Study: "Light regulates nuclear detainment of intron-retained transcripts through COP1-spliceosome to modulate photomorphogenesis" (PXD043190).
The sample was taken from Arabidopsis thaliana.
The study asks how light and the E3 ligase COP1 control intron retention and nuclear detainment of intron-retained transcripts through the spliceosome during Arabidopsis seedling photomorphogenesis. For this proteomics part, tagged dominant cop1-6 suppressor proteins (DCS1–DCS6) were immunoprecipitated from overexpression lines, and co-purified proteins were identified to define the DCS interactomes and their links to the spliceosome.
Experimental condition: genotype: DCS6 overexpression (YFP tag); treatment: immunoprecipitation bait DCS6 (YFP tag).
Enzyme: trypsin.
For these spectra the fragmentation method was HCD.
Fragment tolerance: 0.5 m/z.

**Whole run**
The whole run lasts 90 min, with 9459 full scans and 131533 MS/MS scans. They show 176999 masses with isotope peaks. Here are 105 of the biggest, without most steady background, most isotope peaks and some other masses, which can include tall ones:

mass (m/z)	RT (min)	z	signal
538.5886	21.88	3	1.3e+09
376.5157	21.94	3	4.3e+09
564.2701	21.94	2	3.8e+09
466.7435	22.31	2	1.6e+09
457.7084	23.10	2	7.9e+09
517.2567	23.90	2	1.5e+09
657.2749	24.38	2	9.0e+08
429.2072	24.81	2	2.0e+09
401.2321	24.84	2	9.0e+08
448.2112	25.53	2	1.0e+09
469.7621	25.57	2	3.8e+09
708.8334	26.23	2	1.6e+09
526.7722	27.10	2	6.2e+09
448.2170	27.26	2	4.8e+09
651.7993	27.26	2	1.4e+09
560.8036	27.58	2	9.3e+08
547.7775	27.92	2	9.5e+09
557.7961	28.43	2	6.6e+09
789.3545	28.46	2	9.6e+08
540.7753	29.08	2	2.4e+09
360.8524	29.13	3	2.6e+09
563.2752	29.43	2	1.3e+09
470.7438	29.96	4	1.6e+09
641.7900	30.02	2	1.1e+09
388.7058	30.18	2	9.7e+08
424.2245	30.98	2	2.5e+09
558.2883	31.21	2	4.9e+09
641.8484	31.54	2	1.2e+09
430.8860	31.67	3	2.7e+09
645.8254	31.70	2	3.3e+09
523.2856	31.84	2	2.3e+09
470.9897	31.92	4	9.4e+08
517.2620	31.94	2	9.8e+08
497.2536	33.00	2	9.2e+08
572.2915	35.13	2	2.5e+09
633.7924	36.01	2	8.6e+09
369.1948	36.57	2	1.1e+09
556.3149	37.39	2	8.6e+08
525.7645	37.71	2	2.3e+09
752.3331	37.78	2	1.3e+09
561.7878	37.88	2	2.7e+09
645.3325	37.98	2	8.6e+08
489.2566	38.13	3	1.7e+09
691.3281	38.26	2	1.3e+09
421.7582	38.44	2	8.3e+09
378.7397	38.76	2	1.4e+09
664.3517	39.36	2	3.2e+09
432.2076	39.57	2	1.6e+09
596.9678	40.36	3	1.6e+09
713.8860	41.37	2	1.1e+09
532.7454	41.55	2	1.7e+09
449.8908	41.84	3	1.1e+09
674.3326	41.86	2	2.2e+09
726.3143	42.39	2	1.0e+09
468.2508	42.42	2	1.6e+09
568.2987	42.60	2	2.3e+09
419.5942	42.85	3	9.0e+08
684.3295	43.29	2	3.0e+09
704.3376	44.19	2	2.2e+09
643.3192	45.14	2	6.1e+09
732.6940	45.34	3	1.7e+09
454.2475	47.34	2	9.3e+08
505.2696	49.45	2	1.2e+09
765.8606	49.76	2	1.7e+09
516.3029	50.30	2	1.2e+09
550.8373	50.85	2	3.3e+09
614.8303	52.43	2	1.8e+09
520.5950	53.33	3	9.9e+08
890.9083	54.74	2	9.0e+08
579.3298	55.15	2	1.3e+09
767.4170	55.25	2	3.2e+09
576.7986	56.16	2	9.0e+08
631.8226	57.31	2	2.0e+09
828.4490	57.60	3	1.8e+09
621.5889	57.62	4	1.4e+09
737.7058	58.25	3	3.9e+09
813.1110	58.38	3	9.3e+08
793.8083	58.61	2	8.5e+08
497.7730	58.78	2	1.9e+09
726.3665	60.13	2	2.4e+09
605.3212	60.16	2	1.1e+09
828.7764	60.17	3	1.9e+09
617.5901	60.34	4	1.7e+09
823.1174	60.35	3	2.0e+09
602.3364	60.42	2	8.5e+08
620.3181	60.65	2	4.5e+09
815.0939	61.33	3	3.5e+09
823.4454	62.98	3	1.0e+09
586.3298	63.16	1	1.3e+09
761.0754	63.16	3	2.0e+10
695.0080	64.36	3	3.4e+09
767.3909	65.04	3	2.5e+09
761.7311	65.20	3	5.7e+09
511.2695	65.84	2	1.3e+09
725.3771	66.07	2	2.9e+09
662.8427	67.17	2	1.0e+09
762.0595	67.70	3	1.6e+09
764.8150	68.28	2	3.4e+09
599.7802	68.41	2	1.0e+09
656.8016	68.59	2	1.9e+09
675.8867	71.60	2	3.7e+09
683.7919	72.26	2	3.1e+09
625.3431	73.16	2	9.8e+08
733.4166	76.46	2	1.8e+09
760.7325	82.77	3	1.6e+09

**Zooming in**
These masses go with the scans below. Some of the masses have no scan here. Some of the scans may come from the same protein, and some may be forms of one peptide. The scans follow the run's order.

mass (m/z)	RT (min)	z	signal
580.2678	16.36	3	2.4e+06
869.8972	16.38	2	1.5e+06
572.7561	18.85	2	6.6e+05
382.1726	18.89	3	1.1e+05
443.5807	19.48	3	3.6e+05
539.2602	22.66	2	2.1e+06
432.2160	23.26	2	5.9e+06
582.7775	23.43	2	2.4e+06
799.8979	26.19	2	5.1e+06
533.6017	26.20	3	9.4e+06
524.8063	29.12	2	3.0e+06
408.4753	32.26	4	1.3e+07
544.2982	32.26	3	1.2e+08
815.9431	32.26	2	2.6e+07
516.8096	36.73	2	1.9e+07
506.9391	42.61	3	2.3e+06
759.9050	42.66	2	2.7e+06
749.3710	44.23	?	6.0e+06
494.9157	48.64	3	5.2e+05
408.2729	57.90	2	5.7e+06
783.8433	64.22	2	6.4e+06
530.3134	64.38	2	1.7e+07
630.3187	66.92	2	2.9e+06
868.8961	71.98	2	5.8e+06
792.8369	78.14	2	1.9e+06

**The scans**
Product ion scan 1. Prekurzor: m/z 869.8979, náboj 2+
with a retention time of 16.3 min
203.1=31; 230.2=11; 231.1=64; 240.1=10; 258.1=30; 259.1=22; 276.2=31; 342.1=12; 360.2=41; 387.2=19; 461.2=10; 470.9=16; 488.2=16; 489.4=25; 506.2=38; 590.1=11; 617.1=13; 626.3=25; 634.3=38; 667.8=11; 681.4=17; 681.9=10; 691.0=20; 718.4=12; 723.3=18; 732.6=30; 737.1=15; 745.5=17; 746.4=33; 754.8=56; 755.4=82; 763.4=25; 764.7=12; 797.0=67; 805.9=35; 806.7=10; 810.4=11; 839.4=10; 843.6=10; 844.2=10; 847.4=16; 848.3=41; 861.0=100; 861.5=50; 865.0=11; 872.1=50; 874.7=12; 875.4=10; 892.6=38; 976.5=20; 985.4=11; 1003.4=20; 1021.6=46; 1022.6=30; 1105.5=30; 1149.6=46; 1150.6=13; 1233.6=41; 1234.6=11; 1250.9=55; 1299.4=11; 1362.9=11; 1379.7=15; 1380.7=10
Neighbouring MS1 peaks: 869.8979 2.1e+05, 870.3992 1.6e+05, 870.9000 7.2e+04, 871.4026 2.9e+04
Assignment: TEEETKEEEKTEEK
Est. probability: 0.99
Source protein: Patellin-1 (PATL1, Q56WK6)
Fragment matches: 203.1 [a2] | 231.1 [b2] | 258.1 [y2-H2O] | 276.2 [y2] | 342.1 [b3-H2O] | 360.2 [b3] | 387.2 [y3-H2O] | 461.2 [a4] | 506.2 [y4] | 590.1 [b5] | 626.3 [y10^2] | 634.3 [y5] | 667.8 [b11^2] | 718.4 [b6] | 745.5 [y6-H2O] | 754.8 [y12^2] | 763.4 [y6] | 797.0 [b13^2] | 847.4 [b7] | 861.0 [p-H2O^2] | 892.6 [y7] | 976.5 [b8] | 1003.4 [y8-H2O] | 1021.6 [y8] | 1022.6 [y8 isotope] | 1105.5 [b9] | 1149.6 [y9] | 1150.6 [y9 isotope] | 1233.6 [b10] | 1234.6 [b10 isotope] | 1379.7 [y11] | 1380.7 [y11 isotope]

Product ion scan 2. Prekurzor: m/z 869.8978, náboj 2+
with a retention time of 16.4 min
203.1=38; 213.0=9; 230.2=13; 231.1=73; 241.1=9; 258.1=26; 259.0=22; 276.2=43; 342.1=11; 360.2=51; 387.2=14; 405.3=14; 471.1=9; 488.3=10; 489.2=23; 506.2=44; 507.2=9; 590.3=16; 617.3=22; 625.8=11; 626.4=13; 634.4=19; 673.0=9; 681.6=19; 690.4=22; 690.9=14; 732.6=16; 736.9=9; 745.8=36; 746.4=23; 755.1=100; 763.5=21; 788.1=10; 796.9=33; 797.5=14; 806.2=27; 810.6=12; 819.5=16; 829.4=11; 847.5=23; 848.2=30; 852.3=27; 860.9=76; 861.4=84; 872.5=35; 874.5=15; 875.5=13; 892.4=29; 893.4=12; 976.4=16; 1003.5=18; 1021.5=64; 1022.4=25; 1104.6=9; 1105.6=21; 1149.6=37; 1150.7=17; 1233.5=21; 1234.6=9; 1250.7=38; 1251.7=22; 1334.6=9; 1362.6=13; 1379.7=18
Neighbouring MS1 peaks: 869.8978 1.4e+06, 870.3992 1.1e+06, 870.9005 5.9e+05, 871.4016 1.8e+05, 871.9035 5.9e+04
The same precursor as scan 1 and at about the same time. The peaks in common include scan 1's y4, y5, y6, y7, y8, y9, y11 and y12^2.
Assignment: TEEETKEEEKTEEK
Est. probability: 0.99
Source protein: Patellin-1 (PATL1, Q56WK6)
Fragment matches: 203.1 [a2] | 231.1 [b2] | 276.2 [y2] | 342.1 [b3-H2O] | 360.2 [b3] | 387.2 [y3-H2O] | 405.3 [y3] | 471.1 [b4-H2O] | 488.3 [y4-H2O] | 489.2 [b4] | 506.2 [y4] | 507.2 [y4 isotope] | 590.3 [b5] | 625.8 [y10^2] | 634.4 [y5] | 690.4 [a6 or y11^2] | 746.4 [y6-NH3] | 755.1 [y12^2] | 763.5 [y6] | 796.9 [b13^2] | 819.5 [y13^2 or a7] | 829.4 [b7-H2O] | 847.5 [b7] | 860.9 [p-H2O^2] | 892.4 [y7] | 893.4 [y7 isotope] | 976.4 [b8] | 1003.5 [y8-H2O] | 1021.5 [y8] | 1022.4 [y8 isotope] | 1105.6 [b9] | 1149.6 [y9] | 1150.7 [y9 isotope] | 1233.5 [b10] | 1234.6 [b10 isotope] | 1250.7 [y10] | 1251.7 [y10 isotope] | 1334.6 [b11] | 1362.6 [y11-NH3] | 1379.7 [y11]

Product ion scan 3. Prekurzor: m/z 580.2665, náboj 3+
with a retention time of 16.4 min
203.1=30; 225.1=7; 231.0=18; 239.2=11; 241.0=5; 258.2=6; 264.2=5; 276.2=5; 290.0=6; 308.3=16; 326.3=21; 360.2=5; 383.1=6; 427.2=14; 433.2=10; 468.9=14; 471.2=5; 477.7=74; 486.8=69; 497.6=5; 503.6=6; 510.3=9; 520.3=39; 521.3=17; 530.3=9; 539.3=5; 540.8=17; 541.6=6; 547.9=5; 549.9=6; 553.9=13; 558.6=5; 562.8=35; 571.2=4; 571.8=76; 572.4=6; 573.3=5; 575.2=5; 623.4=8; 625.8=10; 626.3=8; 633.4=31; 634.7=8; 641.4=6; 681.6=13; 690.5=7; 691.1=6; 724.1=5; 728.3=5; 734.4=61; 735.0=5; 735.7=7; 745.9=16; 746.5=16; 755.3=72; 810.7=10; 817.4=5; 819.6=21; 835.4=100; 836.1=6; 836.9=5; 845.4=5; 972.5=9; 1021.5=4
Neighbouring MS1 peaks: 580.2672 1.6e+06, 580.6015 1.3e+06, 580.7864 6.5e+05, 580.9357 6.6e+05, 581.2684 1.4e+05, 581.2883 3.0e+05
The same neutral mass as scan 2, in a different charge state and at about the same time. The peaks in common include scan 2's b2, b3, y2, y8, y10^2 and y12^2.
Assignment: TEEETKEEEKTEEK
Est. probability: 0.99
Source protein: Patellin-1 (PATL1, Q56WK6)
Fragment matches: 203.1 [a2 or y3^2] | 231.0 [b2] | 258.2 [y2-H2O] | 276.2 [y2] | 360.2 [b3] | 471.2 [b4-H2O] | 575.2 [y9^2] | 625.8 [y10^2] | 745.9 [y12-H2O^2] | 755.3 [y12^2] | 819.6 [y13^2] | 1021.5 [y8]

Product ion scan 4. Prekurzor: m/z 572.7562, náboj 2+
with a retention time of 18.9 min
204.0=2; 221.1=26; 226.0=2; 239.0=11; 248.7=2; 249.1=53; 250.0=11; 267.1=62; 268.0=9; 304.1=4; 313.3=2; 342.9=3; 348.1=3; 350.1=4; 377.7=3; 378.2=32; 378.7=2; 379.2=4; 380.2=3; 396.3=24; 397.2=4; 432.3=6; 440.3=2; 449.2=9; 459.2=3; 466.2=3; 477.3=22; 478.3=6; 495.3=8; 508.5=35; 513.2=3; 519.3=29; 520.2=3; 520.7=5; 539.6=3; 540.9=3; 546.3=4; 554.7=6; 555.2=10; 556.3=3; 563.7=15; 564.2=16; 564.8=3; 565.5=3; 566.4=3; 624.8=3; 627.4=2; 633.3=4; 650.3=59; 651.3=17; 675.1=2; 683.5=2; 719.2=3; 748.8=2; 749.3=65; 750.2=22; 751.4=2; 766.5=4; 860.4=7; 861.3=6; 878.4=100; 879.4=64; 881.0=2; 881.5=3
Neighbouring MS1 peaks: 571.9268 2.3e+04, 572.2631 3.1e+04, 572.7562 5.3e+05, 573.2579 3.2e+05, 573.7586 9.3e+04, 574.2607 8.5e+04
Assignment: EHEVMSQER
Est. probability: 0.99
Source protein: Trihelix transcription factor GTL1 (GTL1, Q9C882)
Fragment matches: 239.0 [a2] | 249.1 [b2-H2O] | 267.1 [b2] | 304.1 [y2] | 378.2 [b3-H2O] | 396.3 [b3] | 397.2 [b3 isotope] | 432.3 [y3] | 477.3 [b4-H2O] | 478.3 [b4-H2O isotope] | 495.3 [b4] | 508.5 [y8^2] | 519.3 [y4] | 520.2 [y4 isotope] | 563.7 [p-H2O^2] | 633.3 [y5-NH3] | 650.3 [y5] | 651.3 [y5 isotope] | 749.3 [y6] | 750.2 [y6 isotope] | 860.4 [y7-H2O] | 878.4 [y7] | 879.4 [y7 isotope]

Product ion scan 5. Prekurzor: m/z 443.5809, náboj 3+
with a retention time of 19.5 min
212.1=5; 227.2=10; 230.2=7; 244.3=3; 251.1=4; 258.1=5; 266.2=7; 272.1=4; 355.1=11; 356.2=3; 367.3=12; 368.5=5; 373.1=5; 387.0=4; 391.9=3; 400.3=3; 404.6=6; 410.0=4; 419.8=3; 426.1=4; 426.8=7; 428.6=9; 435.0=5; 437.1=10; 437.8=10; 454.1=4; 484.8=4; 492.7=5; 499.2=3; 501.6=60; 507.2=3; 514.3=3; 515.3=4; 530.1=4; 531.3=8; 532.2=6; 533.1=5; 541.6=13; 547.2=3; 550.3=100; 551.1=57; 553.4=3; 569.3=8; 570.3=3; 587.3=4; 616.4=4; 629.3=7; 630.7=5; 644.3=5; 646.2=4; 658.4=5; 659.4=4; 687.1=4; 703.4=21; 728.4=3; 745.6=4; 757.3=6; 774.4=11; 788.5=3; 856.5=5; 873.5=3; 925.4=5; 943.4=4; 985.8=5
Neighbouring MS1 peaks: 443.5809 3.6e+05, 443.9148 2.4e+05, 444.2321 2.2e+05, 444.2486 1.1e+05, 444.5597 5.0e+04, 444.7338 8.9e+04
Assignment: TKPEQVDTVRR
Est. probability: 0.99
Source protein: RPM1-interacting protein 4 (RIN4, Q8GYN5)
Fragment matches: 230.2 [b2] | 367.3 [y9^3] | 428.6 [y7-H2O^2 or y7-NH3^2] | 437.1 [y7^2] | 501.6 [y8^2] | 531.3 [y4] | 541.6 [y9-H2O^2] | 550.3 [y9^2] | 646.2 [y5] | 873.5 [y7]

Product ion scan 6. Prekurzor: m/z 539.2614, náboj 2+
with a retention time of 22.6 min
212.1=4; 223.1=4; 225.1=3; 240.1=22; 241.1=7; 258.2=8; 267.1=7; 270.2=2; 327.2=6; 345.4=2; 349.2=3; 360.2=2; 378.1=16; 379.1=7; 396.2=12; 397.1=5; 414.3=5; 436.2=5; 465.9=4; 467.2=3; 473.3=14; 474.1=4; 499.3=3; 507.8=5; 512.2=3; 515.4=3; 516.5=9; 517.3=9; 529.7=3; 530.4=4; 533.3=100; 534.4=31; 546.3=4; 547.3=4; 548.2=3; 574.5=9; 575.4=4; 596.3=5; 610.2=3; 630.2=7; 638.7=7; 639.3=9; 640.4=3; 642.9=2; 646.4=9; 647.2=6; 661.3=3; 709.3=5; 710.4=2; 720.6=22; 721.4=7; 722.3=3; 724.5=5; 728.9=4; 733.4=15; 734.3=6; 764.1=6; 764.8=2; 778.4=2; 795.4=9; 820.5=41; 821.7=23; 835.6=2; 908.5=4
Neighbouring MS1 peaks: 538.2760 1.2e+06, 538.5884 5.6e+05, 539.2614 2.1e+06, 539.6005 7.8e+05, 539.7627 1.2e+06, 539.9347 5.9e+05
Assignment: EQSSLPSSSR
Est. probability: 0.99
Source protein: Trihelix transcription factor GTL1 (GTL1, Q9C882)
Fragment matches: 240.1 [b2-H2O] | 258.2 [b2] | 327.2 [b3-H2O] | 349.2 [y3] | 414.3 [b4-H2O] | 436.2 [y4] | 515.4 [y5-H2O] | 517.3 [a5] | 533.3 [y5] | 534.4 [y5 isotope] | 646.4 [y6] | 733.4 [y7] | 734.3 [y7 isotope] | 820.5 [y8]

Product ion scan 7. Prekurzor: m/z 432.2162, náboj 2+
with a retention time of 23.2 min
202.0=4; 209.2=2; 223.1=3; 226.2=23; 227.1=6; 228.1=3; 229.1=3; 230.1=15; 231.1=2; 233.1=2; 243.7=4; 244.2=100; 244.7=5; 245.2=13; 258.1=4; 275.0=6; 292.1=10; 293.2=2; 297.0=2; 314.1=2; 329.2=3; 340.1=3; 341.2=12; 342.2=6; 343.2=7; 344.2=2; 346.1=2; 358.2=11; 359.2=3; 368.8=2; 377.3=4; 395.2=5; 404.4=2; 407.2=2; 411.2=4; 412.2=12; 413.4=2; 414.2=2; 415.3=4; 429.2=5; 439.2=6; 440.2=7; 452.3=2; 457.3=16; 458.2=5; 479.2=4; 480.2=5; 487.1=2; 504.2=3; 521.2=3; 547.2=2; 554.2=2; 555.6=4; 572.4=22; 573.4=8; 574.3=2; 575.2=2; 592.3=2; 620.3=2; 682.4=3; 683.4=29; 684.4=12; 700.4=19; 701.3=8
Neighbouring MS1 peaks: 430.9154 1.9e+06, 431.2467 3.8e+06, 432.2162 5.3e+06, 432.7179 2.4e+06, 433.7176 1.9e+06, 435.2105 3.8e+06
Assignment: YQDNVPK
Est. probability: 0.99
Source protein: Trihelix transcription factor GTL1 (GTL1, Q9C882)
Fragment matches: 226.2 [y2-H2O] | 244.2 [y2] | 275.0 [b2-NH3] | 292.1 [b2] | 343.2 [y3] | 407.2 [b3] | 440.2 [y4-NH3] | 457.3 [y4] | 458.2 [y4 isotope] | 504.2 [b4-NH3] | 521.2 [b4] | 572.4 [y5] | 573.4 [y5 isotope] | 620.3 [b5] | 682.4 [y6-H2O] | 683.4 [y6-NH3] | 684.4 [y6-NH3 isotope] | 700.4 [y6] | 701.3 [y6 isotope]

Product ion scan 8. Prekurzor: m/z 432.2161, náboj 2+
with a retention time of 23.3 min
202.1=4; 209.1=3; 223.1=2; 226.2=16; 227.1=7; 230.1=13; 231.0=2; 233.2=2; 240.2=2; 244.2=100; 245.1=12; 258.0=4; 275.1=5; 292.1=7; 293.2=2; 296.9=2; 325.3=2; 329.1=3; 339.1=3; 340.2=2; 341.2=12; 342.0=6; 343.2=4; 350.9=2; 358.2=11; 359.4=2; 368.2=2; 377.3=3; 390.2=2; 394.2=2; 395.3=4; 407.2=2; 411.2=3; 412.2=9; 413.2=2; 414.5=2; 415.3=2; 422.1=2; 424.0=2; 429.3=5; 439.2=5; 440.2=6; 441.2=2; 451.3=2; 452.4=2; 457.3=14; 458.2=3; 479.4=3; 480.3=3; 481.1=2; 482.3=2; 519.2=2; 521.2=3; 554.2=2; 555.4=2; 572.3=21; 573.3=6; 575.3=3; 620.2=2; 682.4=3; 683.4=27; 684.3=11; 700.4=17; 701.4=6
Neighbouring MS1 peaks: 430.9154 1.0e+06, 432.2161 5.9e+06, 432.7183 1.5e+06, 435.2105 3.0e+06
The same precursor as scan 7 and at about the same time. Recurring here: scan 7's b2, b4, y2, y3, y4, y5 and y6.
Assignment: YQDNVPK
Est. probability: 0.99
Source protein: Trihelix transcription factor GTL1 (GTL1, Q9C882)
Fragment matches: 226.2 [y2-H2O] | 244.2 [y2] | 275.1 [b2-NH3] | 292.1 [b2] | 343.2 [y3] | 440.2 [y4-NH3] | 441.2 [y4-NH3 isotope] | 457.3 [y4] | 458.2 [y4 isotope] | 521.2 [b4] | 572.3 [y5] | 573.3 [y5 isotope] | 682.4 [y6-H2O] | 683.4 [y6-NH3] | 684.3 [y6-NH3 isotope] | 700.4 [y6] | 701.4 [y6 isotope]

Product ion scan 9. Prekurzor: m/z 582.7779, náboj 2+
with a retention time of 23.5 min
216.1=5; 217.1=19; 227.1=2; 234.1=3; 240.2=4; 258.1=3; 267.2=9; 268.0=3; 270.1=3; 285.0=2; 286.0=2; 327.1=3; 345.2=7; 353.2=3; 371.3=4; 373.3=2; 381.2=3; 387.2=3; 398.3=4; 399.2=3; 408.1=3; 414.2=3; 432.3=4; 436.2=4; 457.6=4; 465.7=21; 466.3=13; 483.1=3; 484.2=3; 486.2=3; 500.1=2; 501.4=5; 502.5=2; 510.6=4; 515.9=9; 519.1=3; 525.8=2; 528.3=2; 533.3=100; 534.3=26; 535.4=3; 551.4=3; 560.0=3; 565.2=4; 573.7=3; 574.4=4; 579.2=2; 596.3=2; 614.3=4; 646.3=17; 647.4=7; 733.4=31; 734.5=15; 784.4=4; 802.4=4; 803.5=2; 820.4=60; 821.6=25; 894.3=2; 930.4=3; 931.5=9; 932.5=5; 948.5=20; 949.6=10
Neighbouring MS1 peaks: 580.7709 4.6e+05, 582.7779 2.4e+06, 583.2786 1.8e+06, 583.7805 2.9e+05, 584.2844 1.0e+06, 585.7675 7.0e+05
Against scan 6, this peptide measures about 87.03 Da heavier. The peaks in common include scan 6's y4, y5, y6, y7 and y8. Moved by the same mass: scan 6's b2 to 345.2 (b3 here).
Assignment: SEQSSLPSSSR
Est. probability: 0.99
Source protein: Trihelix transcription factor GTL1 (GTL1, Q9C882)
Fragment matches: 217.1 [b2] | 267.2 [y5^2] | 327.1 [b3-H2O] | 345.2 [b3] | 414.2 [b4-H2O] | 432.3 [b4] | 436.2 [y4] | 465.7 [y9-H2O^2] | 519.1 [b5] | 533.3 [y5] | 534.3 [y5 isotope] | 614.3 [b6-H2O] | 646.3 [y6] | 647.4 [y6 isotope] | 733.4 [y7] | 734.5 [y7 isotope] | 802.4 [y8-H2O] | 820.4 [y8] | 821.6 [y8 isotope] | 930.4 [y9-H2O] | 931.5 [y9-NH3] | 932.5 [y9-NH3 isotope] | 948.5 [y9] | 949.6 [y9 isotope]

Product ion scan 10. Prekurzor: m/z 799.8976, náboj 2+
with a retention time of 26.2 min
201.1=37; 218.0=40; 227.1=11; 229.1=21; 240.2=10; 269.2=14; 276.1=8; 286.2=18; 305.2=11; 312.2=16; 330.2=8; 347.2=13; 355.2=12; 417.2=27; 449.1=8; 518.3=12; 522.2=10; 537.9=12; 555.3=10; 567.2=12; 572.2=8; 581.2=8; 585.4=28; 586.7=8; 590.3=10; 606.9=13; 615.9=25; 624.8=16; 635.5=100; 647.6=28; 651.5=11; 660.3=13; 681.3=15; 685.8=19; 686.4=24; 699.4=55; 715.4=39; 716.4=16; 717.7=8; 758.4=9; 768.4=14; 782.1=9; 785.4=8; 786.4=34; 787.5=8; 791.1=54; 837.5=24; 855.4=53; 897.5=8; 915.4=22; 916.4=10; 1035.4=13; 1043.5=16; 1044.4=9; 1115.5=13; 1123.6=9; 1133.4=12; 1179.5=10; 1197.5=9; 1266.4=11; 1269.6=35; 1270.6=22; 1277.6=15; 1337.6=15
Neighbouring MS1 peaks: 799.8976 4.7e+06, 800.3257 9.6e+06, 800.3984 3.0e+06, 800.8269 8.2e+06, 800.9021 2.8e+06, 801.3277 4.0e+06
Assignment: EVTPEKEAPAAEAEK
Est. probability: 0.99
Source protein: Patellin-1 (PATL1, Q56WK6)
Fragment matches: 201.1 [a2] | 229.1 [b2] | 276.1 [y2] | 312.2 [b3-H2O] | 347.2 [y3] | 449.1 [y9-H2O^2] | 522.2 [y10^2] | 586.7 [y11^2] | 635.5 [y12^2] | 685.8 [y13^2] | 715.4 [y7] | 716.4 [y7 isotope] | 768.4 [y8-H2O] | 785.4 [a7] | 786.4 [y8] | 787.5 [y8 isotope] | 791.1 [p-H2O^2] | 897.5 [y9-H2O] | 915.4 [y9] | 916.4 [y9 isotope] | 1035.4 [b10-NH3] | 1043.5 [y10] | 1044.4 [y10 isotope] | 1123.6 [b11] | 1269.6 [y12] | 1270.6 [y12 isotope]

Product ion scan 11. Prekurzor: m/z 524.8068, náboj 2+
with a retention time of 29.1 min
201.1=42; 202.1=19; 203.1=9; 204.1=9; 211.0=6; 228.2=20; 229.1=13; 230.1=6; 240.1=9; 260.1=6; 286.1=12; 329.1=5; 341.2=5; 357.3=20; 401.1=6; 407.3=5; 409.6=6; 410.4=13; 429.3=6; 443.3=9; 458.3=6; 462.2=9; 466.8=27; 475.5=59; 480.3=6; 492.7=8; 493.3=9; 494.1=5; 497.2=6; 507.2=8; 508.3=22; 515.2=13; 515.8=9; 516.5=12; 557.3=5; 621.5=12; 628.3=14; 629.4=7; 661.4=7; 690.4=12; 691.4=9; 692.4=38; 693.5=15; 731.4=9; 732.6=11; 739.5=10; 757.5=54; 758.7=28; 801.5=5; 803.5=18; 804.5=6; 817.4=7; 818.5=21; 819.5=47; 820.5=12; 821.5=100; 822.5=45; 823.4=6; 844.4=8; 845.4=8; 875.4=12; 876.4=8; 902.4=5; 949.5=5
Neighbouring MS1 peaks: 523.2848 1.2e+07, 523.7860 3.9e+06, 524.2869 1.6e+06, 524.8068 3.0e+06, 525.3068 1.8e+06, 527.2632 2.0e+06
Assignment: VKEALTM[+15.9949]LK
Est. probability: 0.99
Source protein: Patellin-1 (PATL1, Q56WK6)
Fragment matches: 228.2 [b2] | 260.1 [y2] | 329.1 [a3] | 357.3 [b3] | 407.3 [y3] | 410.4 [b4-H2O] | 475.5 [y8^2] | 508.3 [y4] | 515.8 [p-H2O^2] | 621.5 [y5] | 692.4 [y6] | 693.5 [y6 isotope] | 803.5 [y7-H2O] | 821.5 [y7] | 822.5 [y7 isotope] | 902.4 [b8] | 949.5 [y8]

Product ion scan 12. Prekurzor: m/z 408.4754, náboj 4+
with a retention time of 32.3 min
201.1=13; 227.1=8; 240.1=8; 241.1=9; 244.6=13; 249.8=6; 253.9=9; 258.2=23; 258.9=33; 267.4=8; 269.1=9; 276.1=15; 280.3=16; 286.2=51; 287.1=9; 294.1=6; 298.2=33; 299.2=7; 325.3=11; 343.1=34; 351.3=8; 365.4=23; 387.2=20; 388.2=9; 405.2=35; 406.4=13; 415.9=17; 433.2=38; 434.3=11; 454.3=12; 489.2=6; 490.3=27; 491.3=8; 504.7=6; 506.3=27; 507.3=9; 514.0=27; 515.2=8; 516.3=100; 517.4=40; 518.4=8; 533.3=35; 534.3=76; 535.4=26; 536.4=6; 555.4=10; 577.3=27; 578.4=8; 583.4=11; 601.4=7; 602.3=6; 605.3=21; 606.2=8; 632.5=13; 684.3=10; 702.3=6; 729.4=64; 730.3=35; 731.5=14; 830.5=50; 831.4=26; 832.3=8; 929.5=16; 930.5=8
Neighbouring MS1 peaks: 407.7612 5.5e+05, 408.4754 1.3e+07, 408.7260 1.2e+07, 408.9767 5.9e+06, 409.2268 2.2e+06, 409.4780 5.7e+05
Assignment: REFTAPVTPVKEEK
Est. probability: 0.99
Source protein: Patellin-1 (PATL1, Q56WK6)
Fragment matches: 258.2 [a2 or y2-H2O] | 269.1 [b2-NH3] | 276.1 [y2] | 286.2 [b2] | 343.1 [y9^3] | 365.4 [y6^2] | 387.2 [y3-H2O] | 405.2 [y3] | 406.4 [y3 isotope] | 415.9 [y7^2] | 433.2 [b3] | 434.3 [b3 isotope] | 506.3 [a4] | 514.0 [y9^2] | 516.3 [b4-H2O or y4-NH3] | 533.3 [y4] | 534.3 [b4] | 535.4 [b4 isotope] | 577.3 [a5] | 605.3 [b5] | 606.2 [b5 isotope] | 632.5 [y5] | 684.3 [b6-H2O] | 702.3 [b6] | 729.4 [y6] | 730.3 [y6 isotope] | 830.5 [y7] | 831.4 [y7 isotope] | 929.5 [y8] | 930.5 [y8 isotope]

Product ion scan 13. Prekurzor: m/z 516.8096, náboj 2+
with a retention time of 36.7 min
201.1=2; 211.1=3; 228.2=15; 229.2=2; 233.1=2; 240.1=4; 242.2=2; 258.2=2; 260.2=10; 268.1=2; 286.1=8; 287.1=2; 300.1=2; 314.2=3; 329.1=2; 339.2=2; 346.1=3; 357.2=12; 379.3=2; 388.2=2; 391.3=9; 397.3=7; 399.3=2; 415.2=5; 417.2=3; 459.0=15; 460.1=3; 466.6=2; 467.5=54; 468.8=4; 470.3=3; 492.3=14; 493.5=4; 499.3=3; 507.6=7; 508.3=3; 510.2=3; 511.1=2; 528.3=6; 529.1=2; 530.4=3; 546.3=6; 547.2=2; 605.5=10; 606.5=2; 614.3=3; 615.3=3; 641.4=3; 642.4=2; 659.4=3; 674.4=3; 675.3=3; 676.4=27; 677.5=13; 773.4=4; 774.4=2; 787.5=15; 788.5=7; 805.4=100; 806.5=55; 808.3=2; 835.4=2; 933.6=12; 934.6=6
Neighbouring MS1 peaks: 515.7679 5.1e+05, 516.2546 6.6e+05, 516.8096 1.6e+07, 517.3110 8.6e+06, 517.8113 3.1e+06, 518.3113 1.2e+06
Against scan 11, the neutral mass is about 15.99 Da lighter. Shared peaks include scan 11's b2, b3 and y2. Moved by the same mass: scan 11's y3 to 391.3, y4 to 492.3, y5 to 605.5, y6 to 676.4, y7 to 805.4.
Assignment: VKEALTMLK
Est. probability: 0.99
Source protein: Patellin-1 (PATL1, Q56WK6)
Fragment matches: 211.1 [b2-NH3] | 228.2 [b2] | 242.2 [y2-H2O] | 260.2 [y2] | 339.2 [b3-H2O] | 357.2 [b3] | 391.3 [y3] | 467.5 [y8^2] | 492.3 [y4] | 605.5 [y5] | 606.5 [y5 isotope] | 642.4 [b6] | 659.4 [y6-NH3] | 676.4 [y6] | 677.5 [y6 isotope] | 773.4 [b7] | 774.4 [b7 isotope] | 787.5 [y7-H2O] | 805.4 [y7] | 806.5 [y7 isotope] | 933.6 [y8] | 934.6 [y8 isotope]

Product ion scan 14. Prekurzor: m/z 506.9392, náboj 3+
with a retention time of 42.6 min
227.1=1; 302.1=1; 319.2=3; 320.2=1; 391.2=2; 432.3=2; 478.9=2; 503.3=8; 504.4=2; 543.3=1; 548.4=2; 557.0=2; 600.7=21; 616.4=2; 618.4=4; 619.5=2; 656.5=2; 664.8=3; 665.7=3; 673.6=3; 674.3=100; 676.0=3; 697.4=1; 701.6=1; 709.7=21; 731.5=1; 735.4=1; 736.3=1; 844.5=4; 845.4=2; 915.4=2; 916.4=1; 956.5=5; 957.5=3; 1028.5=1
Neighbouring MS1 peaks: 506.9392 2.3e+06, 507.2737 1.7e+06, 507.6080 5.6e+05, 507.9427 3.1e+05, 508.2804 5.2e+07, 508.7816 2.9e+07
Assignment: TAFSRPQIDAIGSR
Est. probability: 0.99
Source protein: Protein Iojap, chloroplastic (IJ, Q9LDY9)
Fragment matches: 319.2 [y3] | 478.9 [y9^2] | 503.3 [y5] | 504.4 [y5 isotope] | 557.0 [y10^2] | 600.7 [y11^2 or b11^2] | 618.4 [y6] | 619.5 [y6 isotope] | 674.3 [y12^2] | 709.7 [y13^2] | 731.5 [y7] | 956.5 [y9] | 957.5 [y9 isotope]

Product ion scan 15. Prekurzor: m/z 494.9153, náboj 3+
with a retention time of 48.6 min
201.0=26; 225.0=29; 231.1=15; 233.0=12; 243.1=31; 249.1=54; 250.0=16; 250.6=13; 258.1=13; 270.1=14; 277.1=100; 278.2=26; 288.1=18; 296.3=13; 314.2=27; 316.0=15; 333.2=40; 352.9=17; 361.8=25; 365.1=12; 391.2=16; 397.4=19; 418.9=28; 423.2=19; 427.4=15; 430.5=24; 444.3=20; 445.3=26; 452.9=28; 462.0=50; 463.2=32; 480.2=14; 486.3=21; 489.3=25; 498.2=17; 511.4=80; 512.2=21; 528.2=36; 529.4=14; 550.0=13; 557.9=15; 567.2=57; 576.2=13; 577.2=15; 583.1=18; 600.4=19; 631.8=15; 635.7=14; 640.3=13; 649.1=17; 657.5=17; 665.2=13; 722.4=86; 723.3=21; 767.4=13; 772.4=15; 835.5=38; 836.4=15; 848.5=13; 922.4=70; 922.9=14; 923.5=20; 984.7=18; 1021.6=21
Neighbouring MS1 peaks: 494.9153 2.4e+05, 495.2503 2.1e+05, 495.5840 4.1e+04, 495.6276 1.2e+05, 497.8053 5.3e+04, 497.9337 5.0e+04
Assignment: GQFEVSLGHTIASH
Est. probability: 0.99
Source protein: Nodulin/glutamine synthase-like protein (NODGS, F4J9A0)
Fragment matches: 243.1 [y2] | 314.2 [y3] | 333.2 [b3 or y6^2] | 361.8 [y7^2] | 462.0 [y9^2] | 511.4 [y10^2] | 528.2 [y5] | 529.4 [y5 isotope] | 722.4 [y7] | 723.3 [y7 isotope] | 835.5 [y8] | 836.4 [y8 isotope] | 922.4 [y9] | 1021.6 [y10]

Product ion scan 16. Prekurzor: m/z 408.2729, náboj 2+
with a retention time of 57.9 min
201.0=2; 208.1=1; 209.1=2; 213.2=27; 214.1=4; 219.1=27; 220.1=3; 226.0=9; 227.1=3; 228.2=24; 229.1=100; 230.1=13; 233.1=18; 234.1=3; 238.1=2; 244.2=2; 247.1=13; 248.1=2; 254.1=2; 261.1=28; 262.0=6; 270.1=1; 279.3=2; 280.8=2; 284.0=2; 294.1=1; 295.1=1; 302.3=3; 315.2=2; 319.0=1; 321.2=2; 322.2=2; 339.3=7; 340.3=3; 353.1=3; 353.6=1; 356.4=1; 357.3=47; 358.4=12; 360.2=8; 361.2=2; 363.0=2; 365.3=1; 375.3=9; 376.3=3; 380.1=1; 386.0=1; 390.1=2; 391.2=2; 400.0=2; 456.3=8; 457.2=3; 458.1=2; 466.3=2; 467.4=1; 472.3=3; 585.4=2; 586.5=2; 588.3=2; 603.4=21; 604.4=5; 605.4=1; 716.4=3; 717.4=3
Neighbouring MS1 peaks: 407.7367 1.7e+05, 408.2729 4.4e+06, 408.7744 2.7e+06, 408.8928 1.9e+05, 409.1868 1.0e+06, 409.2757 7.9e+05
Assignment: VLFVKPL
Est. probability: 0.98
Source protein: Protein Iojap, chloroplastic (IJ, Q9LDY9)
Fragment matches: 213.2 [b2] | 229.1 [y2] | 302.3 [y5^2] | 339.3 [y3-H2O] | 357.3 [y3] | 358.4 [y3 isotope] | 360.2 [b3] | 361.2 [b3 isotope] | 456.3 [y4] | 457.2 [y4 isotope] | 603.4 [y5] | 604.4 [y5 isotope] | 716.4 [y6]

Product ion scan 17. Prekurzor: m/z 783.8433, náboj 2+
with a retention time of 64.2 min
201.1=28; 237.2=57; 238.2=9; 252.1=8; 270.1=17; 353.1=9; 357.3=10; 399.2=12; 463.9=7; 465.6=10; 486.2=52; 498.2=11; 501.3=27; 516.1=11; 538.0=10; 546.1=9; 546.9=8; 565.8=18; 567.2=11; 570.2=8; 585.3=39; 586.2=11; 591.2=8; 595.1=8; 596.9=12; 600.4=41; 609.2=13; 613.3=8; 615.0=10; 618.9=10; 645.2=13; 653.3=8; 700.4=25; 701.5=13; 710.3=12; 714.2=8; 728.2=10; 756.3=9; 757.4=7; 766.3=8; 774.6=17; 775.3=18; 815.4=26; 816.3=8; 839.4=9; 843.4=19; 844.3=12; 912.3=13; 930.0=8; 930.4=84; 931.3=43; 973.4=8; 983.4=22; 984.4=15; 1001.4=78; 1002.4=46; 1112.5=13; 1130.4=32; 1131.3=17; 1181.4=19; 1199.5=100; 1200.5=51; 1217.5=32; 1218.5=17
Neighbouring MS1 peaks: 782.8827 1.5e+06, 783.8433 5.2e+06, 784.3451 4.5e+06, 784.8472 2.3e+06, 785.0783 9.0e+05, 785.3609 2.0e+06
Assignment: SPTAEVDDDAESLAF
Est. probability: 0.98
Source protein: Protein Iojap, chloroplastic (IJ, Q9LDY9)
Fragment matches: 237.2 [y2] | 357.3 [b4] | 486.2 [b5] | 567.2 [b6-H2O] | 585.3 [b6] | 586.2 [b6 isotope] | 700.4 [b7] | 701.5 [b7 isotope] | 815.4 [b8] | 816.3 [b8 isotope] | 912.3 [b9-H2O] | 930.4 [b9] | 931.3 [b9 isotope] | 973.4 [a10] | 983.4 [b10-H2O] | 984.4 [b10-H2O isotope] | 1001.4 [b10] | 1002.4 [b10 isotope] | 1112.5 [b11-H2O] | 1130.4 [b11] | 1131.3 [b11 isotope] | 1199.5 [b12-H2O] | 1200.5 [b12-H2O isotope] | 1217.5 [b12] | 1218.5 [b12 isotope]

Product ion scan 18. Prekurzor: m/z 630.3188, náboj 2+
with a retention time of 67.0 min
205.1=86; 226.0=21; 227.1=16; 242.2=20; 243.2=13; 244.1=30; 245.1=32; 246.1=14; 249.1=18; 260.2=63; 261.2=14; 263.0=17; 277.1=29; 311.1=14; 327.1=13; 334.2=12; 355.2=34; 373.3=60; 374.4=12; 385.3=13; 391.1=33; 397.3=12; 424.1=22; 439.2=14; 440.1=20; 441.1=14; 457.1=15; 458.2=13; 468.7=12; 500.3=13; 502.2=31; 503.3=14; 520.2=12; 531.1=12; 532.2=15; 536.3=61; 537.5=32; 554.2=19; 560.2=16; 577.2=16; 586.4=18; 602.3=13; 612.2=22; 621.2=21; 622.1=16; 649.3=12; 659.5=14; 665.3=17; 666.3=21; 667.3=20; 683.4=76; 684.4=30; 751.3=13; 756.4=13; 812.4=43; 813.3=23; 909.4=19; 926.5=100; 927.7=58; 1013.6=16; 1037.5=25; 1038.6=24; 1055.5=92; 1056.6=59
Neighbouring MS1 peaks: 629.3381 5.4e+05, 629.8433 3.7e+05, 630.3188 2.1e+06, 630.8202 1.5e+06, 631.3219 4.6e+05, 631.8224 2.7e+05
Assignment: GFENEFYLLK
Est. probability: 0.99
Source protein: Nodulin/glutamine synthase-like protein (NODGS, F4J9A0)
Fragment matches: 205.1 [b2] | 242.2 [y2-H2O] | 260.2 [y2] | 334.2 [b3] | 355.2 [y3-H2O] | 373.3 [y3] | 374.4 [y3 isotope] | 536.3 [y4] | 560.2 [b5-NH3] | 577.2 [b5] | 621.2 [p-H2O^2] | 683.4 [y5] | 684.4 [y5 isotope] | 812.4 [y6] | 813.3 [y6 isotope] | 909.4 [y7-NH3] | 926.5 [y7] | 927.7 [y7 isotope] | 1037.5 [y8-H2O] | 1055.5 [y8] | 1056.6 [y8 isotope]

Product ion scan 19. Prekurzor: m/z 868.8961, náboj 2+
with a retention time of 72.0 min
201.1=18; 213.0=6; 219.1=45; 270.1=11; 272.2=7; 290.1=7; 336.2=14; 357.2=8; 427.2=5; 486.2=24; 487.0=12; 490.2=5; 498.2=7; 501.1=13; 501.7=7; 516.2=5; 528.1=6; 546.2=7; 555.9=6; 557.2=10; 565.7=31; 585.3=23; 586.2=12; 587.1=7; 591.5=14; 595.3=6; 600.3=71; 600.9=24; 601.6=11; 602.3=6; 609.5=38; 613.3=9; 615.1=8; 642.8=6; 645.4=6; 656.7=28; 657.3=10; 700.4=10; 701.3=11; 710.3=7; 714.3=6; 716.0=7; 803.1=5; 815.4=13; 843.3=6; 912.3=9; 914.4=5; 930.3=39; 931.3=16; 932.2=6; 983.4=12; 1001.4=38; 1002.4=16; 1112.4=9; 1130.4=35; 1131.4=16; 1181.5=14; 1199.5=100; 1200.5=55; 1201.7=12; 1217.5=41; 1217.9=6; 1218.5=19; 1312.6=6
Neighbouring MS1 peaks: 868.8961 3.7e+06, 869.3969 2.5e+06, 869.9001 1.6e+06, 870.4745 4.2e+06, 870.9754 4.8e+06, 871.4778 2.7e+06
Compared with scan 17, this peptide measures about 170.11 Da heavier. Recurring here: scan 17's b5, b6, b7, b8, b9, b10, b11 and b12.
Assignment: SPTAEVDDDAESLAFAV
Est. probability: 0.98
Source protein: Protein Iojap, chloroplastic (IJ, Q9LDY9)
Fragment matches: 336.2 [y3] | 357.2 [b4] | 486.2 [b5] | 557.2 [a6] | 585.3 [b6] | 700.4 [b7] | 815.4 [b8] | 912.3 [b9-H2O] | 930.3 [b9] | 931.3 [b9 isotope] | 983.4 [b10-H2O] | 1001.4 [b10] | 1002.4 [b10 isotope] | 1112.4 [b11-H2O] | 1130.4 [b11] | 1131.4 [b11 isotope] | 1199.5 [b12-H2O] | 1200.5 [b12-H2O isotope] | 1217.5 [b12] | 1312.6 [b13-H2O]

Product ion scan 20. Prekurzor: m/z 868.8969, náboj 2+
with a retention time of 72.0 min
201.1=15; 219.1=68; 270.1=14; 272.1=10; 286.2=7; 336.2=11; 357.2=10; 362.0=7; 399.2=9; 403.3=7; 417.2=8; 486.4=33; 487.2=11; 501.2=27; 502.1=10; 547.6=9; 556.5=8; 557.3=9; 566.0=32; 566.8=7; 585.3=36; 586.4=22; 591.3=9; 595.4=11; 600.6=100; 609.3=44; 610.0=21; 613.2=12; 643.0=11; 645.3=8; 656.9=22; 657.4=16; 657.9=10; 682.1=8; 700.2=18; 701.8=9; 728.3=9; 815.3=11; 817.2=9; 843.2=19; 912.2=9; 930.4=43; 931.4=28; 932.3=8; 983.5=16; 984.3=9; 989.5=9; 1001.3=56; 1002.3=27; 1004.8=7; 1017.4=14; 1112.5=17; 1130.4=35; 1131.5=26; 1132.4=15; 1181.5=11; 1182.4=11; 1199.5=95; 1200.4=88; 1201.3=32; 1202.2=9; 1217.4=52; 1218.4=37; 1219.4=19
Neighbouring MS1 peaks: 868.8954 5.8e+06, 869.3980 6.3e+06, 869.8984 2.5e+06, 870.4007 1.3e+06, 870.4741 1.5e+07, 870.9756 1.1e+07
The same precursor as scan 19 and at about the same time. The peaks in common include that scan's b6, b7, b8, b9, b10, b11, b12 and y3.
Assignment: SPTAEVDDDAESLAFAV
Est. probability: 0.99
Source protein: Protein Iojap, chloroplastic (IJ, Q9LDY9)
Fragment matches: 286.2 [b3] | 336.2 [y3] | 357.2 [b4] | 486.4 [b5] | 557.3 [a6] | 585.3 [b6] | 700.2 [b7] | 815.3 [b8] | 912.2 [b9-H2O] | 930.4 [b9] | 931.4 [b9 isotope] | 1001.3 [b10] | 1002.3 [b10 isotope] | 1130.4 [b11] | 1131.5 [b11 isotope] | 1199.5 [b12-H2O] | 1200.4 [b12-H2O isotope] | 1217.4 [b12] | 1218.4 [b12 isotope]

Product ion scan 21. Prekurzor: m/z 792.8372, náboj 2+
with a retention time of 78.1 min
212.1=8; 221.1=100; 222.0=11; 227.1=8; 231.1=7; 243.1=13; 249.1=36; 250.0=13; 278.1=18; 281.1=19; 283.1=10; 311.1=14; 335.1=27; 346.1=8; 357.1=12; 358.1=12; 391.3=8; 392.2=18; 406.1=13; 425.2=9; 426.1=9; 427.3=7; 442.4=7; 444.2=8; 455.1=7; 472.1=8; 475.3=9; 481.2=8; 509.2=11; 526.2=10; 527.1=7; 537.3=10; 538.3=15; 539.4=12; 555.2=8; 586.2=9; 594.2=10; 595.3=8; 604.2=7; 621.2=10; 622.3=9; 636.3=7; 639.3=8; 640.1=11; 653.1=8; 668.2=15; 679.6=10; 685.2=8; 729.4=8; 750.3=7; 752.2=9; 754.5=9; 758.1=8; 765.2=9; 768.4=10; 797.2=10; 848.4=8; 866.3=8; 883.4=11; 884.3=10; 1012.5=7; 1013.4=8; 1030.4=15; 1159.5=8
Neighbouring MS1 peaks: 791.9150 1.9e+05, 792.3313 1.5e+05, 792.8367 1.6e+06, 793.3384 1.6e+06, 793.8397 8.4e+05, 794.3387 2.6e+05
Assignment: TFYNLEDFYGNAM
Est. probability: 0.99
Source protein: Protein Iojap, chloroplastic (IJ, Q9LDY9)
Fragment matches: 221.1 [y2] | 231.1 [b2-H2O] | 249.1 [b2] | 335.1 [y3] | 392.2 [y4] | 509.2 [b4-NH3] | 526.2 [b4] | 537.3 [y5-H2O] | 555.2 [y5] | 639.3 [b5] | 750.3 [b6-H2O] | 768.4 [b6] | 866.3 [b7-NH3] | 883.4 [b7] | 1012.5 [b8-H2O] | 1013.4 [b8-NH3] | 1030.4 [b8]

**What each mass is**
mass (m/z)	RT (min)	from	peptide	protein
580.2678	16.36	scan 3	TEEETKEEEKTEEK	PATL1
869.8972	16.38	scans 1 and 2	TEEETKEEEKTEEK	PATL1
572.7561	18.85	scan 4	EHEVMSQER	GTL1
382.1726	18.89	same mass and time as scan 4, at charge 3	EHEVMSQER	GTL1
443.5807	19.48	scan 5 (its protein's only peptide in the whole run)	TKPEQVDTVRR	RIN4 (rests on one peptide)
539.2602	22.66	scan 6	EQSSLPSSSR	GTL1
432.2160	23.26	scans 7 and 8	YQDNVPK	GTL1
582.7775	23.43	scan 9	SEQSSLPSSSR	GTL1
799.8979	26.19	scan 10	EVTPEKEAPAAEAEK	PATL1
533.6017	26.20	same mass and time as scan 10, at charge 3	EVTPEKEAPAAEAEK	PATL1
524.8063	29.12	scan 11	VKEALTM[+15.9949]LK	PATL1
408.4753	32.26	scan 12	REFTAPVTPVKEEK	PATL1
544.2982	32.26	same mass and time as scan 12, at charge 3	REFTAPVTPVKEEK	PATL1
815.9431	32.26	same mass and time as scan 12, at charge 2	REFTAPVTPVKEEK	PATL1
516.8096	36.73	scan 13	VKEALTMLK	PATL1
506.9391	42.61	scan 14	TAFSRPQIDAIGSR	IJ
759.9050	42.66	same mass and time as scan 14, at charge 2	TAFSRPQIDAIGSR	IJ
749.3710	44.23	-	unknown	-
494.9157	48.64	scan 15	GQFEVSLGHTIASH	NODGS
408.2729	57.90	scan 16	VLFVKPL	IJ
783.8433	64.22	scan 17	SPTAEVDDDAESLAF	IJ
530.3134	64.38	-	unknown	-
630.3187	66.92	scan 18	GFENEFYLLK	NODGS
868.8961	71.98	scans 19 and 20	SPTAEVDDDAESLAFAV	IJ
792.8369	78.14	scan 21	TFYNLEDFYGNAM	IJ

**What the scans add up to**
- Scans 1, 2, 3, 10, 11, 12 and 13: 4 peptides of Patellin-1 (PATL1, Q56WK6). These scans cover residues 54-68, 111-124, 130-143 and 270-278 of its 573 residues.
- Scans 4, 6, 7, 8 and 9: 4 peptides of Trihelix transcription factor GTL1 (GTL1, Q9C882). These scans cover residues 317-325, 425-435 and 455-461 of its 587 residues.
- Scans 14, 16, 17, 19, 20 and 21: 5 peptides of Protein Iojap, chloroplastic (IJ, Q9LDY9). These scans cover residues 109-125, 141-147, 158-171 and 212-224 of its 238 residues.
- Scans 15 and 18: 2 peptides of Nodulin/glutamine synthase-like protein (NODGS, F4J9A0). These scans cover residues 539-548 and 603-616 of its 852 residues.